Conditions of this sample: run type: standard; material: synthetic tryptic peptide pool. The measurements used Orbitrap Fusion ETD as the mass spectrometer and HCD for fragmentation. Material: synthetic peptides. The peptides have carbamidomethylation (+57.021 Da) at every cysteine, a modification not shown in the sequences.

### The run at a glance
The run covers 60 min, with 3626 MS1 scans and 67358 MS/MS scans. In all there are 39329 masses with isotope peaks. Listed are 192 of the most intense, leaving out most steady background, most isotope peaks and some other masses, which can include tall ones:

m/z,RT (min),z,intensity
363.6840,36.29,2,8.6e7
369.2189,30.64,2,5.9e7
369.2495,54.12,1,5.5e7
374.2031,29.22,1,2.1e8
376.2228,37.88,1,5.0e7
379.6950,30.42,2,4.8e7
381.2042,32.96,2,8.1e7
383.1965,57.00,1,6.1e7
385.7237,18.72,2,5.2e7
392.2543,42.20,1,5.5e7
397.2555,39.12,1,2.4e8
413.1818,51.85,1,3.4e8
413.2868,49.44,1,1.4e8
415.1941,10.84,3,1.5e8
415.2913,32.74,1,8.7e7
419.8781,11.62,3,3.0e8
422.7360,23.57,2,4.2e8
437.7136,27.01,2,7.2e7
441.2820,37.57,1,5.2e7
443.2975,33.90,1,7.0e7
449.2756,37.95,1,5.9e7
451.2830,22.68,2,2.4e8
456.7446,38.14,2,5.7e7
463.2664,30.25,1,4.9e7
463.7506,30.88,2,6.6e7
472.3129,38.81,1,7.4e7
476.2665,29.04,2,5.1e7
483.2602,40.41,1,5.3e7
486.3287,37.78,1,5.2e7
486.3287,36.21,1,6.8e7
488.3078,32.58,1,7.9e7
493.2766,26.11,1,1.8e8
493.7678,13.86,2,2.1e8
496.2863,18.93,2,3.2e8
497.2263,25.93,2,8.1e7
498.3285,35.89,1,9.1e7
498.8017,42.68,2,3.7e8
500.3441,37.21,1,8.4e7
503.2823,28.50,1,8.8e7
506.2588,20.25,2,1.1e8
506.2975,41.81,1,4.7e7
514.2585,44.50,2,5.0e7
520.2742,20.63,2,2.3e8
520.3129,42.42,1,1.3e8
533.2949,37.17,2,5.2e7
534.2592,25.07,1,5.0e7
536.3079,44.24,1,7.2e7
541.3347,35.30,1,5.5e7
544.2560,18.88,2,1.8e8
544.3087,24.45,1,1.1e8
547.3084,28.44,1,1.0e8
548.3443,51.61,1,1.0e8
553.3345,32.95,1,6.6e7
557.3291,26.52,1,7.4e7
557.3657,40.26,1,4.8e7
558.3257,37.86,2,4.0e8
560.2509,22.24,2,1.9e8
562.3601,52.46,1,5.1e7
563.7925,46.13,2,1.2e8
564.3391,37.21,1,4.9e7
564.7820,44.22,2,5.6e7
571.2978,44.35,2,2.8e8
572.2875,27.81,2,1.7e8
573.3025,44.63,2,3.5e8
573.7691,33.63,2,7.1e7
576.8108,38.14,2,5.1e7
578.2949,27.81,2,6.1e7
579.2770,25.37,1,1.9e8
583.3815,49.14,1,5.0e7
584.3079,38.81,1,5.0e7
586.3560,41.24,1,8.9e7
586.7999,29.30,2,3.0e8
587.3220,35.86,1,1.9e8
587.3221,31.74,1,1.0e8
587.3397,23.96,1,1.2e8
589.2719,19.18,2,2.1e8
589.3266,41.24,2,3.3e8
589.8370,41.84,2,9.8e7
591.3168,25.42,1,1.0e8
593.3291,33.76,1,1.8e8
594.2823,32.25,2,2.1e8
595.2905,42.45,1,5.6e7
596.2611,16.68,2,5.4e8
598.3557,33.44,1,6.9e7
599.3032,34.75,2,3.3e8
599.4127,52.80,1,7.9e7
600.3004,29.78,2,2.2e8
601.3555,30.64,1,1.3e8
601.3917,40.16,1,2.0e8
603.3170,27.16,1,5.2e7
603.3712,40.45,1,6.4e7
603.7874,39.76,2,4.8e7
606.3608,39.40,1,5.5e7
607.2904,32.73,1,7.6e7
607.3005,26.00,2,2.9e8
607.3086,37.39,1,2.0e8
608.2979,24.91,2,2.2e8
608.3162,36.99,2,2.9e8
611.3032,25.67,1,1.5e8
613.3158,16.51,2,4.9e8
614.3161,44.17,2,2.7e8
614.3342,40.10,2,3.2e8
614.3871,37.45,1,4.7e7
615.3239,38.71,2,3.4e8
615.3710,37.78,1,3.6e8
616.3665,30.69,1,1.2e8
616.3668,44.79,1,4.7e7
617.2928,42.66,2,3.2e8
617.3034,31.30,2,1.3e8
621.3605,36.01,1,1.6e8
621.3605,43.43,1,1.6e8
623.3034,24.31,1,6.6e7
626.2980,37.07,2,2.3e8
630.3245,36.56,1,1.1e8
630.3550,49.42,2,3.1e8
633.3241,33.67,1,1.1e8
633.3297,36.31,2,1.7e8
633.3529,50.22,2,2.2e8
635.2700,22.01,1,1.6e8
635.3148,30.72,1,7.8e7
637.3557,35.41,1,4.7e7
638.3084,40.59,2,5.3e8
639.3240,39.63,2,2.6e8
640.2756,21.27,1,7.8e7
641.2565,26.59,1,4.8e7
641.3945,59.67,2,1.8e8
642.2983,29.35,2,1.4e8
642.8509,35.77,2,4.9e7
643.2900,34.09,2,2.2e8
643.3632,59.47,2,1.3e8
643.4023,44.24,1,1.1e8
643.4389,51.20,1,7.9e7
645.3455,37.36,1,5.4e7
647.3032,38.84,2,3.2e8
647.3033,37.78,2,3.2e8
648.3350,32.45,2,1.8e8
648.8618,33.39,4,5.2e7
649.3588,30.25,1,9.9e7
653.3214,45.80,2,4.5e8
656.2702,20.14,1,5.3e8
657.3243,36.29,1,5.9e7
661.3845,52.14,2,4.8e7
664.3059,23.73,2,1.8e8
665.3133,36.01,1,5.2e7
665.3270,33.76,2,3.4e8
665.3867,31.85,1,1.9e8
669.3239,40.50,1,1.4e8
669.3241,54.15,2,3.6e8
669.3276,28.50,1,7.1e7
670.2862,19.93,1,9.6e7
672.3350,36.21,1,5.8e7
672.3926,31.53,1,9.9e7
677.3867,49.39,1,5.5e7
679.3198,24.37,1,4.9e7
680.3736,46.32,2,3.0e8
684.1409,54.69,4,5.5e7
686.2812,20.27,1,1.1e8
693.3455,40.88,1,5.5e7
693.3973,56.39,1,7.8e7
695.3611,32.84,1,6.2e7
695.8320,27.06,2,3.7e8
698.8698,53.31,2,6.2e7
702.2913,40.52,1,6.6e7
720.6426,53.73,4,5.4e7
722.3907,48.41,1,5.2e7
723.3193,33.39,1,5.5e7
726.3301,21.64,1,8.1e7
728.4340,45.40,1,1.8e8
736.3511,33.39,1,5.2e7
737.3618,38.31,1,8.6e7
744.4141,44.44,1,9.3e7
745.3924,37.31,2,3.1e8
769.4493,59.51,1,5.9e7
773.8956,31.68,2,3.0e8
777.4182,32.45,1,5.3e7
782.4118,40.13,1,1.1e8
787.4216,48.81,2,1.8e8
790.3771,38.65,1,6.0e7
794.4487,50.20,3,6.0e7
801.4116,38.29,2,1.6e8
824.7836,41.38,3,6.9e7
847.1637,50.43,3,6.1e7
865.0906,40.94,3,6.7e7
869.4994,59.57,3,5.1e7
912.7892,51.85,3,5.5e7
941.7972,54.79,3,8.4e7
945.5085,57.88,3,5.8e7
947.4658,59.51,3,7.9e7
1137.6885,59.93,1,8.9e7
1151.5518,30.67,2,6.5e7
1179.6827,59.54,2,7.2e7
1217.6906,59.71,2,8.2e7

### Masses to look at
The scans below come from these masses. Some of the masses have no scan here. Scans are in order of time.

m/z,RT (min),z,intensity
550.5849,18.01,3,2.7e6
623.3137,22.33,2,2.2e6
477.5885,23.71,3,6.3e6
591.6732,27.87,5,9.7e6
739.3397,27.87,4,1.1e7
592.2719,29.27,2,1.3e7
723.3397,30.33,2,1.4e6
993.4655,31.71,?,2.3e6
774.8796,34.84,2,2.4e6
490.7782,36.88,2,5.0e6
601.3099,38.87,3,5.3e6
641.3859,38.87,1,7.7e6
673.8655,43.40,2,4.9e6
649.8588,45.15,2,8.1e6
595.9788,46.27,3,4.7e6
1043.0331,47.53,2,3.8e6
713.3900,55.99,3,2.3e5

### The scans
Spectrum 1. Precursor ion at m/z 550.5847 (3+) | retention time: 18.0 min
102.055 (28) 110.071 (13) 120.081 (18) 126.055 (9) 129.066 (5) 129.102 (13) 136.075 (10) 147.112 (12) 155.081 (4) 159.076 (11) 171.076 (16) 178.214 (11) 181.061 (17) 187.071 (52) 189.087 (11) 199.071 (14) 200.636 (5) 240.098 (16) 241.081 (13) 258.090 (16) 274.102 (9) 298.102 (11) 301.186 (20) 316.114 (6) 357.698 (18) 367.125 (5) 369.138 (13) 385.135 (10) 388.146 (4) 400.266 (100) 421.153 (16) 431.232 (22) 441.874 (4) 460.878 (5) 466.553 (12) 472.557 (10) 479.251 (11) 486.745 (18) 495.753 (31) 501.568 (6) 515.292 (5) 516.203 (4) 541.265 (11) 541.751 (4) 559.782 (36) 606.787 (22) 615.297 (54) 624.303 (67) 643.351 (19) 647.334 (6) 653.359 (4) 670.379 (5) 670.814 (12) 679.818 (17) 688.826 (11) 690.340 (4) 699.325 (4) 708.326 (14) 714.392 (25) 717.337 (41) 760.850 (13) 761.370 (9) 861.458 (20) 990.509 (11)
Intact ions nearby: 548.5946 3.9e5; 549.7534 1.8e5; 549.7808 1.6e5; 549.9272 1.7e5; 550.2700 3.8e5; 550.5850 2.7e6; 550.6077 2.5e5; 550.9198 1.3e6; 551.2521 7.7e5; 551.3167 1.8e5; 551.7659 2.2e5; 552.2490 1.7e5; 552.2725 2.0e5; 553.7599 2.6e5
Ranking: {"ESGEEQEFAQDPRK": "99%"}
Annotated peaks:
a1: 102.055
imm F: 120.081
y1-H2O: 129.102
y1: 147.112
GE-CO internal: 159.076
GE internal: 187.071
a2: 189.087
b2-H2O: 199.071
y3^2: 200.636
b3: 274.102
GEE-H2O internal: 298.102
GEE internal: 316.114
y6^2: 357.698
b4-H2O: 385.135
y3: 400.266
y7^2: 431.232
y8-H2O^2: 486.745
y8^2: 495.753
y4: 515.292
y9^2: 559.782
y10-H2O^2: 615.297
y10^2: 624.303
y5: 643.351
y11-H2O^2: 679.818
y11^2: 688.826
y12-H2O^2: 708.326
y6: 714.392
y12^2: 717.337
y13^2: 760.850
y7: 861.458
y8: 990.509

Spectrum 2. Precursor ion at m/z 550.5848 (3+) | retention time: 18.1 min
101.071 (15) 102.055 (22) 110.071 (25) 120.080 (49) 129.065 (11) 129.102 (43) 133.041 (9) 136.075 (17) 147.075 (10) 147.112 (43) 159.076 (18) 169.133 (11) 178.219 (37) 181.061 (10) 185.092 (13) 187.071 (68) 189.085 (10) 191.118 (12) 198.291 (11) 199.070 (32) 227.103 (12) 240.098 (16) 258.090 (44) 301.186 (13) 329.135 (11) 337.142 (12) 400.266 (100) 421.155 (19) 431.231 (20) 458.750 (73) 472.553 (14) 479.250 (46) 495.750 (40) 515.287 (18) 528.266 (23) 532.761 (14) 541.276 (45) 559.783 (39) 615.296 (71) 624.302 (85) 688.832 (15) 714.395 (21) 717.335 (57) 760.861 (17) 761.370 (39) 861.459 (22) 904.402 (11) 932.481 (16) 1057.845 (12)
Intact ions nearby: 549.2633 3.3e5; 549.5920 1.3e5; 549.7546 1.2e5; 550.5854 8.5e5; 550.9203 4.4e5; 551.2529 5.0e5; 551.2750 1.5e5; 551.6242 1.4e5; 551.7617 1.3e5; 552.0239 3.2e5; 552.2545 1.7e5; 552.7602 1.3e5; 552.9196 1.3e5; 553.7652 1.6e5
The same precursor as scan 1 and at about the same time. Shared peaks include scan 1's y7, y7^2, y8^2, y9^2, y10^2, y11^2, y12^2 and y13^2.
Ranking: {"ESGEEQEFAQDPRK": "99%"}
Annotated peaks:
imm Q: 101.071
a1: 102.055
imm F: 120.080
y1-H2O: 129.102
y1: 147.112
GE-CO internal: 159.076
GE internal: 187.071
a2: 189.085
b2-H2O: 199.070
y3: 400.266
y7^2: 431.231
y8^2: 495.750
y4: 515.287
y9^2: 559.783
y10-H2O^2: 615.296
y10^2: 624.302
y11^2: 688.832
y6: 714.395
y12^2: 717.335
y13^2: 760.861
y7: 861.459

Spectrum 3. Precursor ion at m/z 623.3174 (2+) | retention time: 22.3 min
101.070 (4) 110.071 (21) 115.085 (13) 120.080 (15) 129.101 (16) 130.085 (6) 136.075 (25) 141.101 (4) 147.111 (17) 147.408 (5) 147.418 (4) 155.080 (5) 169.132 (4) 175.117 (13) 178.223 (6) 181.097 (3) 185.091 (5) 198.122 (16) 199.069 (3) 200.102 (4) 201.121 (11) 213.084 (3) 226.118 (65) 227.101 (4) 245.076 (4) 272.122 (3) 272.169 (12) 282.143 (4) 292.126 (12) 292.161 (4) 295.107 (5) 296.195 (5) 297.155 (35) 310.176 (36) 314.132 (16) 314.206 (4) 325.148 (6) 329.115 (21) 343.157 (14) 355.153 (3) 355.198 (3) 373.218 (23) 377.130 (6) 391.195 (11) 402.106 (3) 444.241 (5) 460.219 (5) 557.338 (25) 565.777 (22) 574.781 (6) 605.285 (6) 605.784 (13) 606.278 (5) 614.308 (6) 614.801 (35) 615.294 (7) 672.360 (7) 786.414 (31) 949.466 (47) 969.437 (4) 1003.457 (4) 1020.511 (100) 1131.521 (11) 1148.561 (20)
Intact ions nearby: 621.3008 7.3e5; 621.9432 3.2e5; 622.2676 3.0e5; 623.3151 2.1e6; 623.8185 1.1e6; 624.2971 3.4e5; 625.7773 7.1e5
Ranking: {"PQAYNDAITPR": "99%"}
Annotated peaks:
imm Q: 101.070
imm Y: 136.075
y1: 175.117
a2: 198.122
QA internal: 200.102
b2: 226.118
y2: 272.169
b3: 297.155
y3-H2O: 355.198
y3: 373.218
b4: 460.219
y5: 557.338
y10-H2O^2: 565.777
y10^2: 574.781
parent-H2O^2: 614.308
parent-NH3^2: 614.801
parent-NH3^2 13C: 615.294
y6: 672.360
y7: 786.414
y8: 949.466
y9-NH3: 1003.457
y9: 1020.511
y10-NH3: 1131.521
y10: 1148.561

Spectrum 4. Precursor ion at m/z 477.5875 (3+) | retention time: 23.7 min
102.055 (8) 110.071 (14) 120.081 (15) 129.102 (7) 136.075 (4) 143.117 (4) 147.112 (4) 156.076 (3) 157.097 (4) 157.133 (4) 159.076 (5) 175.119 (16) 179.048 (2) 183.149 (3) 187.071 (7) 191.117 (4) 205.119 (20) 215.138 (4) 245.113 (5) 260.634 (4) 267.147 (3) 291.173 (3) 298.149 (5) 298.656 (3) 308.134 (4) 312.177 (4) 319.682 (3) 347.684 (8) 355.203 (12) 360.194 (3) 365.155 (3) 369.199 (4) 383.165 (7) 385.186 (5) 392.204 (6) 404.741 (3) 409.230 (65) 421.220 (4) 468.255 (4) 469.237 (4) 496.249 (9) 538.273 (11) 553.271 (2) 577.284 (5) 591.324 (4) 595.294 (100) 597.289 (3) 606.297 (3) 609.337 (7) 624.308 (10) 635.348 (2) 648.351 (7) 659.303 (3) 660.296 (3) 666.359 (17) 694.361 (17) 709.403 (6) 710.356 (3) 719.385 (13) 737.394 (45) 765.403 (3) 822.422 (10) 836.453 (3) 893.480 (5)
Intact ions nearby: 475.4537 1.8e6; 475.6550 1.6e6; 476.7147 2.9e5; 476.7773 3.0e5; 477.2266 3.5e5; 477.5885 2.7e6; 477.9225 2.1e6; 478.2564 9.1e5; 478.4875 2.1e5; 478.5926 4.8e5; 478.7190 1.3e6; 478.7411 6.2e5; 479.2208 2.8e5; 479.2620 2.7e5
Ranking: {"GSHTLLGAVGEPHR": "99%"}
Annotated peaks:
imm E: 102.055
imm H: 110.071
VG-CO internal: 129.102
VG internal: 157.097
GE-CO internal: 159.076
y1: 175.119
GE internal: 187.071
y3^2: 205.119
TL internal: 215.138
y4-H2O^2: 260.634
y5^2: 298.149
y5^2 13C: 298.656
y2: 312.177
y6^2: 347.684
b8-H2O^2: 360.194
b4-H2O: 365.155
b8^2: 369.199
b4: 383.165
y3-NH3: 392.204
y3: 409.230
y9^2: 468.255
b5: 496.249
y4: 538.273
y5-H2O: 577.284
b6-H2O: 591.324
y5: 595.294
b6: 609.337
b7-H2O: 648.351
b7: 666.359
y6: 694.361
a8: 709.403
b8-H2O: 719.385
b8: 737.394
y7: 765.403
y8: 822.422
b9: 836.453
b10: 893.480

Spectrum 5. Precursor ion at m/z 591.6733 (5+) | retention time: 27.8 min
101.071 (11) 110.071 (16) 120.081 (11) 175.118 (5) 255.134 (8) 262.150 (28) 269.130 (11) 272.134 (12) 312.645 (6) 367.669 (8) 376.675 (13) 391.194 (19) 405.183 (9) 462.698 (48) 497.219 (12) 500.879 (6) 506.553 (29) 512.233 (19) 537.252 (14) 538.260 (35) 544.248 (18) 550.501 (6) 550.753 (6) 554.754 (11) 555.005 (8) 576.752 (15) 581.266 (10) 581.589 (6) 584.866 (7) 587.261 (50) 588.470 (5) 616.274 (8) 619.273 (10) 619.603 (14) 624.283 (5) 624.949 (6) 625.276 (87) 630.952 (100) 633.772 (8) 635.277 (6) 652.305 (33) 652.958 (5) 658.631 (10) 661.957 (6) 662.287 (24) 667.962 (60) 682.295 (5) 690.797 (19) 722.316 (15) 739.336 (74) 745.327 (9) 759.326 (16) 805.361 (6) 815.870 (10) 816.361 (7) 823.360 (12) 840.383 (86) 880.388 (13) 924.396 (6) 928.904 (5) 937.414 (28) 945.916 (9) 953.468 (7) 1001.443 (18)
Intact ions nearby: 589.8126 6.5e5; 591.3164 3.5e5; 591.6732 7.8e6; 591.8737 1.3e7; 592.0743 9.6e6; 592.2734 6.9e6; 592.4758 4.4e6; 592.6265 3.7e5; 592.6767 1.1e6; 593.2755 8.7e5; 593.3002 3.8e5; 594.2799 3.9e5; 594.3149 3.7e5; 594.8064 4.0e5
Ranking: {"RDQHSQGDVENNHIENQLTSNFESR": "99%"}
Annotated peaks:
imm Q: 101.071
imm H: 110.071
imm F: 120.081
y1: 175.118
y2: 262.150
b4^2: 269.130
b2: 272.134
b5^2: 312.645
b6-H2O^2: 367.669
b6^2: 376.675
y3: 391.194
b7^2: 405.183
b8^2: 462.698
b13^3: 506.553
b9^2: 512.233
b4: 537.252
y4: 538.260
b14^3: 544.248
b10^2: 576.752
b15^3: 587.261
b5: 624.283
b16^3: 625.276
b11^2: 633.772
y5-NH3: 635.277
y5: 652.305
b17^3: 667.962
b12^2: 690.797
y6-NH3: 722.316
y6: 739.336
b13^2: 759.326
b14^2: 815.870
b14^2 13C: 816.361
y7-NH3: 823.360
y7: 840.383
b15^2: 880.388
b8: 924.396
b16-NH3^2: 928.904
b16^2: 937.414
y8: 953.468
b17^2: 1001.443

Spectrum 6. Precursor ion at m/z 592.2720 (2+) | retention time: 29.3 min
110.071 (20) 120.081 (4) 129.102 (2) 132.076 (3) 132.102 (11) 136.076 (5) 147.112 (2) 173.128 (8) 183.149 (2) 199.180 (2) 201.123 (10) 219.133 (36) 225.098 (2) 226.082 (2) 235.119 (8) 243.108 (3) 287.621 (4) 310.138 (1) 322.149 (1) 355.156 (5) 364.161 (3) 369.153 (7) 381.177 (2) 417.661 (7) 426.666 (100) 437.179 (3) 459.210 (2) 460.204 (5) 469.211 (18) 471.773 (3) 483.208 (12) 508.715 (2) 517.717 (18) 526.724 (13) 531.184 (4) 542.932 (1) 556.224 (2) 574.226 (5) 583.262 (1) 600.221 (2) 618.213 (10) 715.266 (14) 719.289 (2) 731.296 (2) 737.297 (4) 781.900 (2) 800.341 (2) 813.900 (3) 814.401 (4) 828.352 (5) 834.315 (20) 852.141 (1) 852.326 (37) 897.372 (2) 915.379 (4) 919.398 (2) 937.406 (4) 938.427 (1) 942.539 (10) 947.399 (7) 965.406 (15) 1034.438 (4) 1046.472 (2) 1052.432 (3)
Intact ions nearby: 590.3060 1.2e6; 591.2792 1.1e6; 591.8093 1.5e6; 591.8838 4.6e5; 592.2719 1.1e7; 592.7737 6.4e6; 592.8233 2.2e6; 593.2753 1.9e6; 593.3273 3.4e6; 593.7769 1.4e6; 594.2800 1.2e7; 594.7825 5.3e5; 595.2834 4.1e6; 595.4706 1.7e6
Ranking: {"HPSHDYDISL": "99%"}
Annotated peaks:
imm H: 110.071
y1: 132.102
imm Y: 136.076
y2-H2O: 201.123
y2: 219.133
SH internal: 225.098
b2: 235.119
b5^2: 287.621
b3: 322.149
b6^2: 369.153
b7-H2O^2: 417.661
b7^2: 426.666
PSHD internal: 437.179
b4: 459.210
b8^2: 483.208
b9-H2O^2: 517.717
b9^2: 526.724
HDYD internal: 531.184
b5-H2O: 556.224
parent-H2O^2: 583.262
PSHDYD internal: 715.266
b6-H2O: 719.289
b6: 737.297
b7-H2O: 834.315
b7: 852.326
a8: 937.406
b8-H2O: 947.399
b8: 965.406
b9-H2O: 1034.438
y9: 1046.472
b9: 1052.432

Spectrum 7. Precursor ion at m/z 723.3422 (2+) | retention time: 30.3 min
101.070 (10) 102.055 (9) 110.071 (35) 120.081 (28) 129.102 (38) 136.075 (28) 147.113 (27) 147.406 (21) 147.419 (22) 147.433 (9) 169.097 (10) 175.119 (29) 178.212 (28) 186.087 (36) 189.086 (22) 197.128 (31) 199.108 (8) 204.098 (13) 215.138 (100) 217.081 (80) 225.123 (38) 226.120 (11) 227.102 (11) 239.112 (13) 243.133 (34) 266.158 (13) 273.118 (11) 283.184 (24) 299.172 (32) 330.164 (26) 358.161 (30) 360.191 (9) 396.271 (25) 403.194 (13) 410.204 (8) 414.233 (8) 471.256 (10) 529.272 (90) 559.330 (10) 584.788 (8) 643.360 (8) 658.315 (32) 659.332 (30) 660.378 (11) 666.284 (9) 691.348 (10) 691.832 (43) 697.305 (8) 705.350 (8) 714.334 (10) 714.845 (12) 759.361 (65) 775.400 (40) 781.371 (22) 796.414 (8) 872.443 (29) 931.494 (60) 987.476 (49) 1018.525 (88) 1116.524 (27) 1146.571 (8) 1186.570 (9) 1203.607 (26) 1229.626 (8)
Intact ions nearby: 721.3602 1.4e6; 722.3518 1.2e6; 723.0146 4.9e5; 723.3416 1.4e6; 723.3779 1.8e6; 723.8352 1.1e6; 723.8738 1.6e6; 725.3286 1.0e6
Ranking: {"SELEDLTEPEQR": "99%"}
Annotated peaks:
imm Q: 101.070
imm E: 102.055
y1: 175.119
a2: 189.086
b2: 217.081
b3: 330.164
LED internal: 358.161
y4: 529.272
y5: 658.315
parent-H2O^2: 714.334
parent-H2O^2 13C: 714.845
y6: 759.361
y7: 872.443
y8: 987.476
y9: 1116.524

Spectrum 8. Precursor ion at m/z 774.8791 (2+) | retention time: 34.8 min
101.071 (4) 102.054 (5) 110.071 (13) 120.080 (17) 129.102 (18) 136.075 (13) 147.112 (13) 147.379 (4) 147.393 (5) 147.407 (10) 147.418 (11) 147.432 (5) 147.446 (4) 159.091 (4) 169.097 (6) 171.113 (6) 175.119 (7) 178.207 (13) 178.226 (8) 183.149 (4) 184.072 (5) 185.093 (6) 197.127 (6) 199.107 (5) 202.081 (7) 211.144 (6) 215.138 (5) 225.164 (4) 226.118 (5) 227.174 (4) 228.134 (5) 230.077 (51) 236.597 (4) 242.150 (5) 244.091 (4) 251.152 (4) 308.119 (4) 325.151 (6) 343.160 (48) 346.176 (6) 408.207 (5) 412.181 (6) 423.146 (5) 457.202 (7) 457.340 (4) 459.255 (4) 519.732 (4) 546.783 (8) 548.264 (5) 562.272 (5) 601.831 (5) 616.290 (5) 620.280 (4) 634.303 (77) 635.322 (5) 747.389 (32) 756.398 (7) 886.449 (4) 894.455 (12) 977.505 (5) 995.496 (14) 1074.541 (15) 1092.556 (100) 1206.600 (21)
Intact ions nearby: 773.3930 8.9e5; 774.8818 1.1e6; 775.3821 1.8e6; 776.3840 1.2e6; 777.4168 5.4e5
Ranking: {"NDLNPTFLPESSSK": "99%"}
Annotated peaks:
imm E: 102.054
imm F: 120.080
y1-H2O: 129.102
y1: 147.112
PT-CO internal: 171.113
LP-CO internal: 183.149
PT internal: 199.107
a2: 202.081
LP internal: 211.144
LN internal: 228.134
b2: 230.077
b3-H2O: 325.151
b3: 343.160
PTF internal: 346.176
y4: 408.207
b4: 457.202
PTFL internal: 459.255
y10^2: 546.783
y6-H2O: 616.290
y6: 634.303
y7: 747.389
y8: 894.455
y9: 995.496
y10-H2O: 1074.541
y10: 1092.556
y11: 1206.600

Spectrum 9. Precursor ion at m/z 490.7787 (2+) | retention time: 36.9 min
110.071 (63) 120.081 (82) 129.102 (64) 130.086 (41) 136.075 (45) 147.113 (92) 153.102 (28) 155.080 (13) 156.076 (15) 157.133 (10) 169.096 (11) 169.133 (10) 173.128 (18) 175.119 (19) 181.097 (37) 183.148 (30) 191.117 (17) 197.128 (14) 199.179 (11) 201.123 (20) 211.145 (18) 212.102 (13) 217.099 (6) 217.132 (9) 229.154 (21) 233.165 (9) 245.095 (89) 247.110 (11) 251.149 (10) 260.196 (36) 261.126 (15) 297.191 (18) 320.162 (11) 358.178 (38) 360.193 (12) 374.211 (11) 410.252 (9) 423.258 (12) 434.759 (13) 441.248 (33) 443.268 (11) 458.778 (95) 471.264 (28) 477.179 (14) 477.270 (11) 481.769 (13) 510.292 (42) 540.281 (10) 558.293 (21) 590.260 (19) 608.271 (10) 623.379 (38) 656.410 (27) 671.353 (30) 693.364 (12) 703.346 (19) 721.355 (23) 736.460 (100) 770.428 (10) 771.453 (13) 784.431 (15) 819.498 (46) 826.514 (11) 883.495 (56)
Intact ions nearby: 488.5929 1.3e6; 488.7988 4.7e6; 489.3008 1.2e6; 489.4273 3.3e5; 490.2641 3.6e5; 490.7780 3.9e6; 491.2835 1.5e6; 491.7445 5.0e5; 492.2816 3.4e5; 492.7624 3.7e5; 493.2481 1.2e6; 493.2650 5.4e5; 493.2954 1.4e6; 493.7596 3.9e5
Ranking: {"PM(ox)LISYLK": "99%"}
Annotated peaks:
y1-H2O: 129.102
y1-NH3: 130.086
imm Y: 136.075
y1: 147.113
IS-CO internal: 173.128
b2-CH4SO: 181.097
IS internal: 201.123
a2: 217.099
b2: 245.095
y2: 260.196
M(ox)L internal: 261.126
b3: 358.178
M(ox)LI internal: 374.211
y3: 423.258
a4: 443.268
parent-CH4SO^2: 458.778
b4: 471.264
LISY internal: 477.270
parent-H2O^2: 481.769
y4: 510.292
b5-H2O: 540.281
b5: 558.293
y5: 623.379
a6: 693.364
b6-H2O: 703.346
b6: 721.355
y6: 736.460
y7-CH4SO: 819.498
y7: 883.495

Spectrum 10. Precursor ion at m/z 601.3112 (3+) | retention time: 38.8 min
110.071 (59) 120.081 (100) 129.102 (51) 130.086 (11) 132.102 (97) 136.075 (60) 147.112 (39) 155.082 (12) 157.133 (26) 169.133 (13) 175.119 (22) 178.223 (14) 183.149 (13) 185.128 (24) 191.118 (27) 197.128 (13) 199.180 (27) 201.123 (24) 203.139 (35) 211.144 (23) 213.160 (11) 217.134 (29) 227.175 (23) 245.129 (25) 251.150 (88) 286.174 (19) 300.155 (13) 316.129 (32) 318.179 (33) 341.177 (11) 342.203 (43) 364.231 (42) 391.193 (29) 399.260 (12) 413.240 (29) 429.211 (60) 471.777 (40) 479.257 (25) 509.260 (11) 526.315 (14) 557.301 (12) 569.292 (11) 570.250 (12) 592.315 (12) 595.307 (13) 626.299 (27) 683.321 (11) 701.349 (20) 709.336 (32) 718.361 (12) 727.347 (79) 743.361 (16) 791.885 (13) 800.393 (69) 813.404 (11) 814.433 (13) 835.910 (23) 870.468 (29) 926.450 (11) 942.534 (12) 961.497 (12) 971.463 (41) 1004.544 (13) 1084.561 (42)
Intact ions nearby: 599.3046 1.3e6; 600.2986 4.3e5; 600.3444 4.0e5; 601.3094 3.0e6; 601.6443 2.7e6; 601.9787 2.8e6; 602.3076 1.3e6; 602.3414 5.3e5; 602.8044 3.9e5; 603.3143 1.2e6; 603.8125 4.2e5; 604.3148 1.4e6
Ranking: {"LHIDM(ox)TPFLKESGNAL": "99%"}
Annotated peaks:
imm H: 110.071
imm F: 120.081
y1: 132.102
y2-H2O: 185.128
y2: 203.139
PF-CO internal: 217.134
PF internal: 245.129
b2: 251.150
y3-NH3: 300.155
b3: 364.231
b4: 479.257
parent-H2O^3: 595.307
b5: 626.299
y7-NH3: 701.349
b6-H2O: 709.336
y7: 718.361
b6: 727.347
b13^2: 743.361
b14-NH3^2: 791.885
b14^2: 800.393
y8-NH3: 814.433
b15^2: 835.910
y9-NH3: 961.497
b8: 971.463
b9: 1084.561

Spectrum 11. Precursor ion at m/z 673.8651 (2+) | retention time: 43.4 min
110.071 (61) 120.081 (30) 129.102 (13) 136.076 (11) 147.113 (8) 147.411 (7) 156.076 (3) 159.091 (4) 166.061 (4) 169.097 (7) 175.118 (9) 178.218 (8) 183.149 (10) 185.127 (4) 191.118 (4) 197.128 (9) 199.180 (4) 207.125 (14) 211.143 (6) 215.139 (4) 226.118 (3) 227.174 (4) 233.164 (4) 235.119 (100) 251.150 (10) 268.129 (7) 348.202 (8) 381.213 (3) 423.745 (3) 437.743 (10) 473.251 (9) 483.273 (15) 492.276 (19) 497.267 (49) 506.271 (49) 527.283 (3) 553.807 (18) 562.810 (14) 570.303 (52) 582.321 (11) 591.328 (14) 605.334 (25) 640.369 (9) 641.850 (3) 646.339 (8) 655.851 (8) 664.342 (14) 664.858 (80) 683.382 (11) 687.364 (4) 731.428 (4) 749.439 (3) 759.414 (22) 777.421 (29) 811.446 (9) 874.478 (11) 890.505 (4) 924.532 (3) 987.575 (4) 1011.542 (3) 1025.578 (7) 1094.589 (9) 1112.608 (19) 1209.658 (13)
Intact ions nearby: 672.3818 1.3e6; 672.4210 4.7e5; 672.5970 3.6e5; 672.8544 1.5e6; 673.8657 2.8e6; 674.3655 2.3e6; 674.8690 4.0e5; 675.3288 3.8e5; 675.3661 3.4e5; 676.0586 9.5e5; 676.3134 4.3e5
Ranking: {"HPSTLQLPHLGF": "99%"}
Annotated peaks:
imm H: 110.071
imm F: 120.081
LP-CO internal: 183.149
TL-H2O internal: 197.128
a2: 207.125
LP internal: 211.143
TL internal: 215.139
b2: 235.119
HL internal: 251.150
LPH internal: 348.202
b8^2: 437.743
y4: 473.251
b9-H2O^2: 497.267
b9^2: 506.271
PSTLQ internal: 527.283
b10-H2O^2: 553.807
b10^2: 562.810
y5: 570.303
b11-H2O^2: 582.321
b11^2: 591.328
y11^2: 605.334
PSTLQL internal: 640.369
b6: 664.342
parent-H2O^2: 664.858
y6: 683.382
a7: 749.439
b7-H2O: 759.414
b7: 777.421
y7: 811.446
b8: 874.478
y8: 924.532
b9: 1011.542
y9: 1025.578
y10-H2O: 1094.589
y10: 1112.608
y11: 1209.658

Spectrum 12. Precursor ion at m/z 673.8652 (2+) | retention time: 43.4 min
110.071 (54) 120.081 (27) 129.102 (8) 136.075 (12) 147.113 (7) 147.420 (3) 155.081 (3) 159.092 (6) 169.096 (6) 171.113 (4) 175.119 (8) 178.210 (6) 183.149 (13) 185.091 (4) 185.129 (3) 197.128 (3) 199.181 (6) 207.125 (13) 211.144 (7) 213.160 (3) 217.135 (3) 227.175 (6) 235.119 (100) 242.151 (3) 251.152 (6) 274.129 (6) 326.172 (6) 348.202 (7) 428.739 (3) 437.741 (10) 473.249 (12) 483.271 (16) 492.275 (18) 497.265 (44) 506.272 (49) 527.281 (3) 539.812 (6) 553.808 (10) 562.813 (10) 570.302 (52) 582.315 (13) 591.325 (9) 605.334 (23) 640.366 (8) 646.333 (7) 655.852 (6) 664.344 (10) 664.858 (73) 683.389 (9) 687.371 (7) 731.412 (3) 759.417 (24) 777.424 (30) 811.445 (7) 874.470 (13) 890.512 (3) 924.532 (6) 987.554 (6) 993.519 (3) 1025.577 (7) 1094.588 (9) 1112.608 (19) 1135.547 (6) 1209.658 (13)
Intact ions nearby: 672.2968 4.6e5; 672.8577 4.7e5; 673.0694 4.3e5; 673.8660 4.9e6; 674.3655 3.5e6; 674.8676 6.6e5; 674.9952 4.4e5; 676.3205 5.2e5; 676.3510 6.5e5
Same precursor as scan 11 and at about the same time. Recurring here: that scan's y5, y6, y7, y8, y9, y10, y11 and y11^2.
Ranking: {"HPSTLQLPHLGF": "99%"}
Annotated peaks:
imm H: 110.071
imm F: 120.081
LG internal: 171.113
LP-CO internal: 183.149
PS internal: 185.091
a2: 207.125
LP internal: 211.144
b2: 235.119
LQ internal: 242.151
HL internal: 251.152
LPH internal: 348.202
b8-H2O^2: 428.739
b8^2: 437.741
y4: 473.249
b9-H2O^2: 497.265
b9^2: 506.272
PSTLQ internal: 527.281
b10-H2O^2: 553.808
b10^2: 562.813
y5: 570.302
b11-H2O^2: 582.315
b11^2: 591.325
y11^2: 605.334
PSTLQL internal: 640.366
b6-H2O: 646.333
b6: 664.344
parent-H2O^2: 664.858
y6: 683.389
b7-H2O: 759.417
b7: 777.424
y7: 811.445
b8: 874.470
y8: 924.532
b9-H2O: 993.519
y9: 1025.577
y10-H2O: 1094.588
y10: 1112.608
y11: 1209.658

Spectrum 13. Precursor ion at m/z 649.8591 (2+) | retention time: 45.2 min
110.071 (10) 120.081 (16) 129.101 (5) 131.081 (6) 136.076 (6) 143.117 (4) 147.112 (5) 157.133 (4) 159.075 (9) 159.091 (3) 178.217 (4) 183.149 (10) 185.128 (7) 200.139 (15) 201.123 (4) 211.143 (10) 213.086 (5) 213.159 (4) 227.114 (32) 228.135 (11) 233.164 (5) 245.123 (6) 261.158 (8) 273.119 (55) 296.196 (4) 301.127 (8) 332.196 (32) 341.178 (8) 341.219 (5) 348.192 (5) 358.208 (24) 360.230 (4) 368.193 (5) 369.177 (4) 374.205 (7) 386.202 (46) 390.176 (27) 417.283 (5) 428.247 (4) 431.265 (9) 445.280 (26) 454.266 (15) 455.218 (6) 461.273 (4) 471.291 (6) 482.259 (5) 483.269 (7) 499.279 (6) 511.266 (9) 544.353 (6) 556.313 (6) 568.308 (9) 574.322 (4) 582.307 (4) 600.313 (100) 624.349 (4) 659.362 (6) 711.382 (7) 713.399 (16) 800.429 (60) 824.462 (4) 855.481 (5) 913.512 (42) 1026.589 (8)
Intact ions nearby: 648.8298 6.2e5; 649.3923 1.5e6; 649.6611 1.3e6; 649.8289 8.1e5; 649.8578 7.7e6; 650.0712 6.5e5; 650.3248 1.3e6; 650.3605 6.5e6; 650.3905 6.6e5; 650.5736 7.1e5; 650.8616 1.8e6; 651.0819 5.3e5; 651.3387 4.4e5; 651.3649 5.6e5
Ranking: {"SANLISIPIYHA": "99%"}
Annotated peaks:
imm H: 110.071
a2: 131.081
imm Y: 136.076
b2: 159.075
IP-CO internal: 183.149
NL-CO internal: 200.139
IS internal: 201.123
IP internal: 211.143
y2: 227.114
NL internal: 228.135
a3: 245.123
b3: 273.119
YH internal: 301.127
NLI internal: 341.219
a4: 358.208
b4-H2O: 368.193
b4-NH3: 369.177
PIY internal: 374.205
b4: 386.202
y3: 390.176
NLIS internal: 428.247
b5-NH3: 482.259
PIYH internal: 511.266
b6-H2O: 568.308
y5: 600.313
y6: 713.399
y7: 800.429
y8: 913.512
y9: 1026.589

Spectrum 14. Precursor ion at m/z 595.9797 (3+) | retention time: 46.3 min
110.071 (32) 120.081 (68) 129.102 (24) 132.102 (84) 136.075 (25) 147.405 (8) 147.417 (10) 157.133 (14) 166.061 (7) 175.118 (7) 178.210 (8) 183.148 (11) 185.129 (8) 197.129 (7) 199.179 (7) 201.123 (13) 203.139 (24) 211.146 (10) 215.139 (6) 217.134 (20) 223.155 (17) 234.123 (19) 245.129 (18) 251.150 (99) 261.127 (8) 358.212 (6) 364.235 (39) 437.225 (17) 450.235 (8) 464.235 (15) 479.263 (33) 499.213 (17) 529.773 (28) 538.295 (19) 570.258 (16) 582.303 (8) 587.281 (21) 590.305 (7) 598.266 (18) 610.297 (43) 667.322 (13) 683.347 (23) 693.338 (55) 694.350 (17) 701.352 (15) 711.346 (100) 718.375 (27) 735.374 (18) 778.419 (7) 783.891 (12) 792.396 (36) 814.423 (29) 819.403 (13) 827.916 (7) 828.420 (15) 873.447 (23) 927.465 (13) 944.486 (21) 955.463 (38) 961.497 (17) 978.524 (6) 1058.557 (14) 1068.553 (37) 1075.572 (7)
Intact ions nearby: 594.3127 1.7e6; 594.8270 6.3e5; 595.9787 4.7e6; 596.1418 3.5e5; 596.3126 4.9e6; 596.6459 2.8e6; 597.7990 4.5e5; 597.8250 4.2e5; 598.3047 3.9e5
Compared with scan 10, the neutral mass is about 15.99 Da lighter. Recurring here: that scan's b2, b3, b4, y1, y2 and y7. Shifted by that mass, divided by the ion's charge: that scan's b5 to 610.297, b6 to 711.346, b8 to 955.463, b9 to 1068.553, b13^2 to 735.374.
Ranking: {"LHIDMTPFLKESGNAL": "99%"}
Annotated peaks:
imm H: 110.071
imm F: 120.081
y1: 132.102
y2-H2O: 185.129
y2: 203.139
PF-CO internal: 217.134
a2: 223.155
PF internal: 245.129
b2: 251.150
PFL internal: 358.212
b3: 364.235
b4: 479.263
y10-NH3^2: 529.773
y10^2: 538.295
a5: 582.303
parent-NH3^3: 590.305
b5: 610.297
a6: 683.347
b6-H2O: 693.338
b6-H2O 13C: 694.350
y7-NH3: 701.352
b6: 711.346
y7: 718.375
b13^2: 735.374
b14-NH3^2: 783.891
b14^2: 792.396
y8-NH3: 814.423
b15-NH3^2: 819.403
b15^2: 827.916
a8: 927.465
b8: 955.463
y9-NH3: 961.497
y9: 978.524
y10-NH3: 1058.557
b9: 1068.553
y10: 1075.572

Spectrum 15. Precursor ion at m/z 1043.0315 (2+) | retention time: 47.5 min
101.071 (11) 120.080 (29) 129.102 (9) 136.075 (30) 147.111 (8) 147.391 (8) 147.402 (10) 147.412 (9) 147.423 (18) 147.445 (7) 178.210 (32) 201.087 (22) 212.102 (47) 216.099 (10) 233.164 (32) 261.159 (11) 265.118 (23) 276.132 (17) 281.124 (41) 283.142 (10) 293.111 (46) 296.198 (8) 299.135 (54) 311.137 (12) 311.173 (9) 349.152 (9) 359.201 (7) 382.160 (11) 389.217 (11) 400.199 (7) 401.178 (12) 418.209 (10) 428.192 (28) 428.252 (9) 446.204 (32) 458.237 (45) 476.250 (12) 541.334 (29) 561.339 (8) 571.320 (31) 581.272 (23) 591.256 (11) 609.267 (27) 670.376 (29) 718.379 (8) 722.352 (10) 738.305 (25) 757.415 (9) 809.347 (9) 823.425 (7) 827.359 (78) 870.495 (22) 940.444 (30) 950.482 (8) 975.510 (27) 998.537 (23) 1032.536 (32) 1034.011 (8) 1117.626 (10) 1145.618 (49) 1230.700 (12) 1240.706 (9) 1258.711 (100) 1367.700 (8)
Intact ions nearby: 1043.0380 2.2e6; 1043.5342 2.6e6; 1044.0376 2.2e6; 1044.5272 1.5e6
Ranking: {"LFQSIEKEGILPNSFYEA": "99%"}
Annotated peaks:
imm Q: 101.071
imm F: 120.080
imm Y: 136.075
y2-H2O: 201.087
PN internal: 212.102
QS internal: 216.099
a2: 233.164
b2: 261.159
YE-CO internal: 265.118
FQ internal: 276.132
PNS-H2O internal: 281.124
FY-CO internal: 283.142
YE internal: 293.111
PNS internal: 299.135
FY internal: 311.137
NSF internal: 349.152
y3: 382.160
b3: 389.217
KEGI internal: 428.252
PNSF internal: 446.204
b4-H2O: 458.237
b4: 476.250
b5-H2O: 571.320
PNSFY internal: 609.267
b6: 718.379
PNSFYE internal: 738.305
y7-H2O: 809.347
y7: 827.359
y8: 940.444
b8: 975.510
b9: 1032.536
parent-H2O^2: 1034.011
a10: 1117.626
b10: 1145.618
a11: 1230.700
b11-H2O: 1240.706
b11: 1258.711
y12: 1367.700

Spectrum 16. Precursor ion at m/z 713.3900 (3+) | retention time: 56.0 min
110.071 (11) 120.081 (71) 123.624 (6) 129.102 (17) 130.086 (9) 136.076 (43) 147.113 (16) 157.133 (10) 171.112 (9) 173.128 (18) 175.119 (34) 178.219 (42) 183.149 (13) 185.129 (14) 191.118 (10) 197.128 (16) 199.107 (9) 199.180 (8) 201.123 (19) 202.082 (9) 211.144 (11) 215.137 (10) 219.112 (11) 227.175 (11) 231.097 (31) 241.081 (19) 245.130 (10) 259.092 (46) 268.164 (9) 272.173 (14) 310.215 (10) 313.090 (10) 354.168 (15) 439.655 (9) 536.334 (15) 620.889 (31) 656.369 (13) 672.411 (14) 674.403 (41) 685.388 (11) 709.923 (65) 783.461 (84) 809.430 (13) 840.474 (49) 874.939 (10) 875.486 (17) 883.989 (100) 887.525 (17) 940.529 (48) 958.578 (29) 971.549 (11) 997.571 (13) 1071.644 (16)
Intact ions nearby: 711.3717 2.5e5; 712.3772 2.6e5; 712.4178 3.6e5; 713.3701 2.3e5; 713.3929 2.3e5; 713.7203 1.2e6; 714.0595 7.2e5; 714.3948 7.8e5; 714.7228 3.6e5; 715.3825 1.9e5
Ranking: {"EELSNFAYLLASKLSLSPR": "99%"}
Annotated peaks:
imm F: 120.081
imm Y: 136.076
LA-CO internal: 157.133
LS-CO internal: 173.128
y1: 175.119
LA internal: 185.129
FA-CO internal: 191.118
LL-CO internal: 199.180
LS internal: 201.123
SN internal: 202.082
FA internal: 219.112
LL internal: 227.175
a2: 231.097
b2-H2O: 241.081
b2: 259.092
y2: 272.173
b3-H2O: 354.168
y10^2: 536.334
y6: 672.411
y12^2: 674.403
y13^2: 709.923
y14^2: 783.461
y15^2: 840.474
y16-NH3^2: 875.486
y16^2: 883.989
y8: 887.525
y17^2: 940.529
y9: 958.578
y10: 1071.644

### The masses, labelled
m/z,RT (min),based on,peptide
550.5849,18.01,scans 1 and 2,ESGEEQEFAQDPRK
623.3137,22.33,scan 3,PQAYNDAITPR
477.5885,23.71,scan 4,GSHTLLGAVGEPHR
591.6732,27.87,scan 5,RDQHSQGDVENNHIENQLTSNFESR
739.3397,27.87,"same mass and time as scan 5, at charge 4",RDQHSQGDVENNHIENQLTSNFESR
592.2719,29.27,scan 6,HPSHDYDISL
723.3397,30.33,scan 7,SELEDLTEPEQR
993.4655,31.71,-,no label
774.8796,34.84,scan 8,NDLNPTFLPESSSK
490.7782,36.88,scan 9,PM(ox)LISYLK
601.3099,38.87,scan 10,LHIDM(ox)TPFLKESGNAL
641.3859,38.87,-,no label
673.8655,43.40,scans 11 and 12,HPSTLQLPHLGF
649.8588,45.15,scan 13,SANLISIPIYHA
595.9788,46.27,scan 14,LHIDMTPFLKESGNAL
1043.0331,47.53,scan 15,LFQSIEKEGILPNSFYEA
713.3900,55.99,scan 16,EELSNFAYLLASKLSLSPR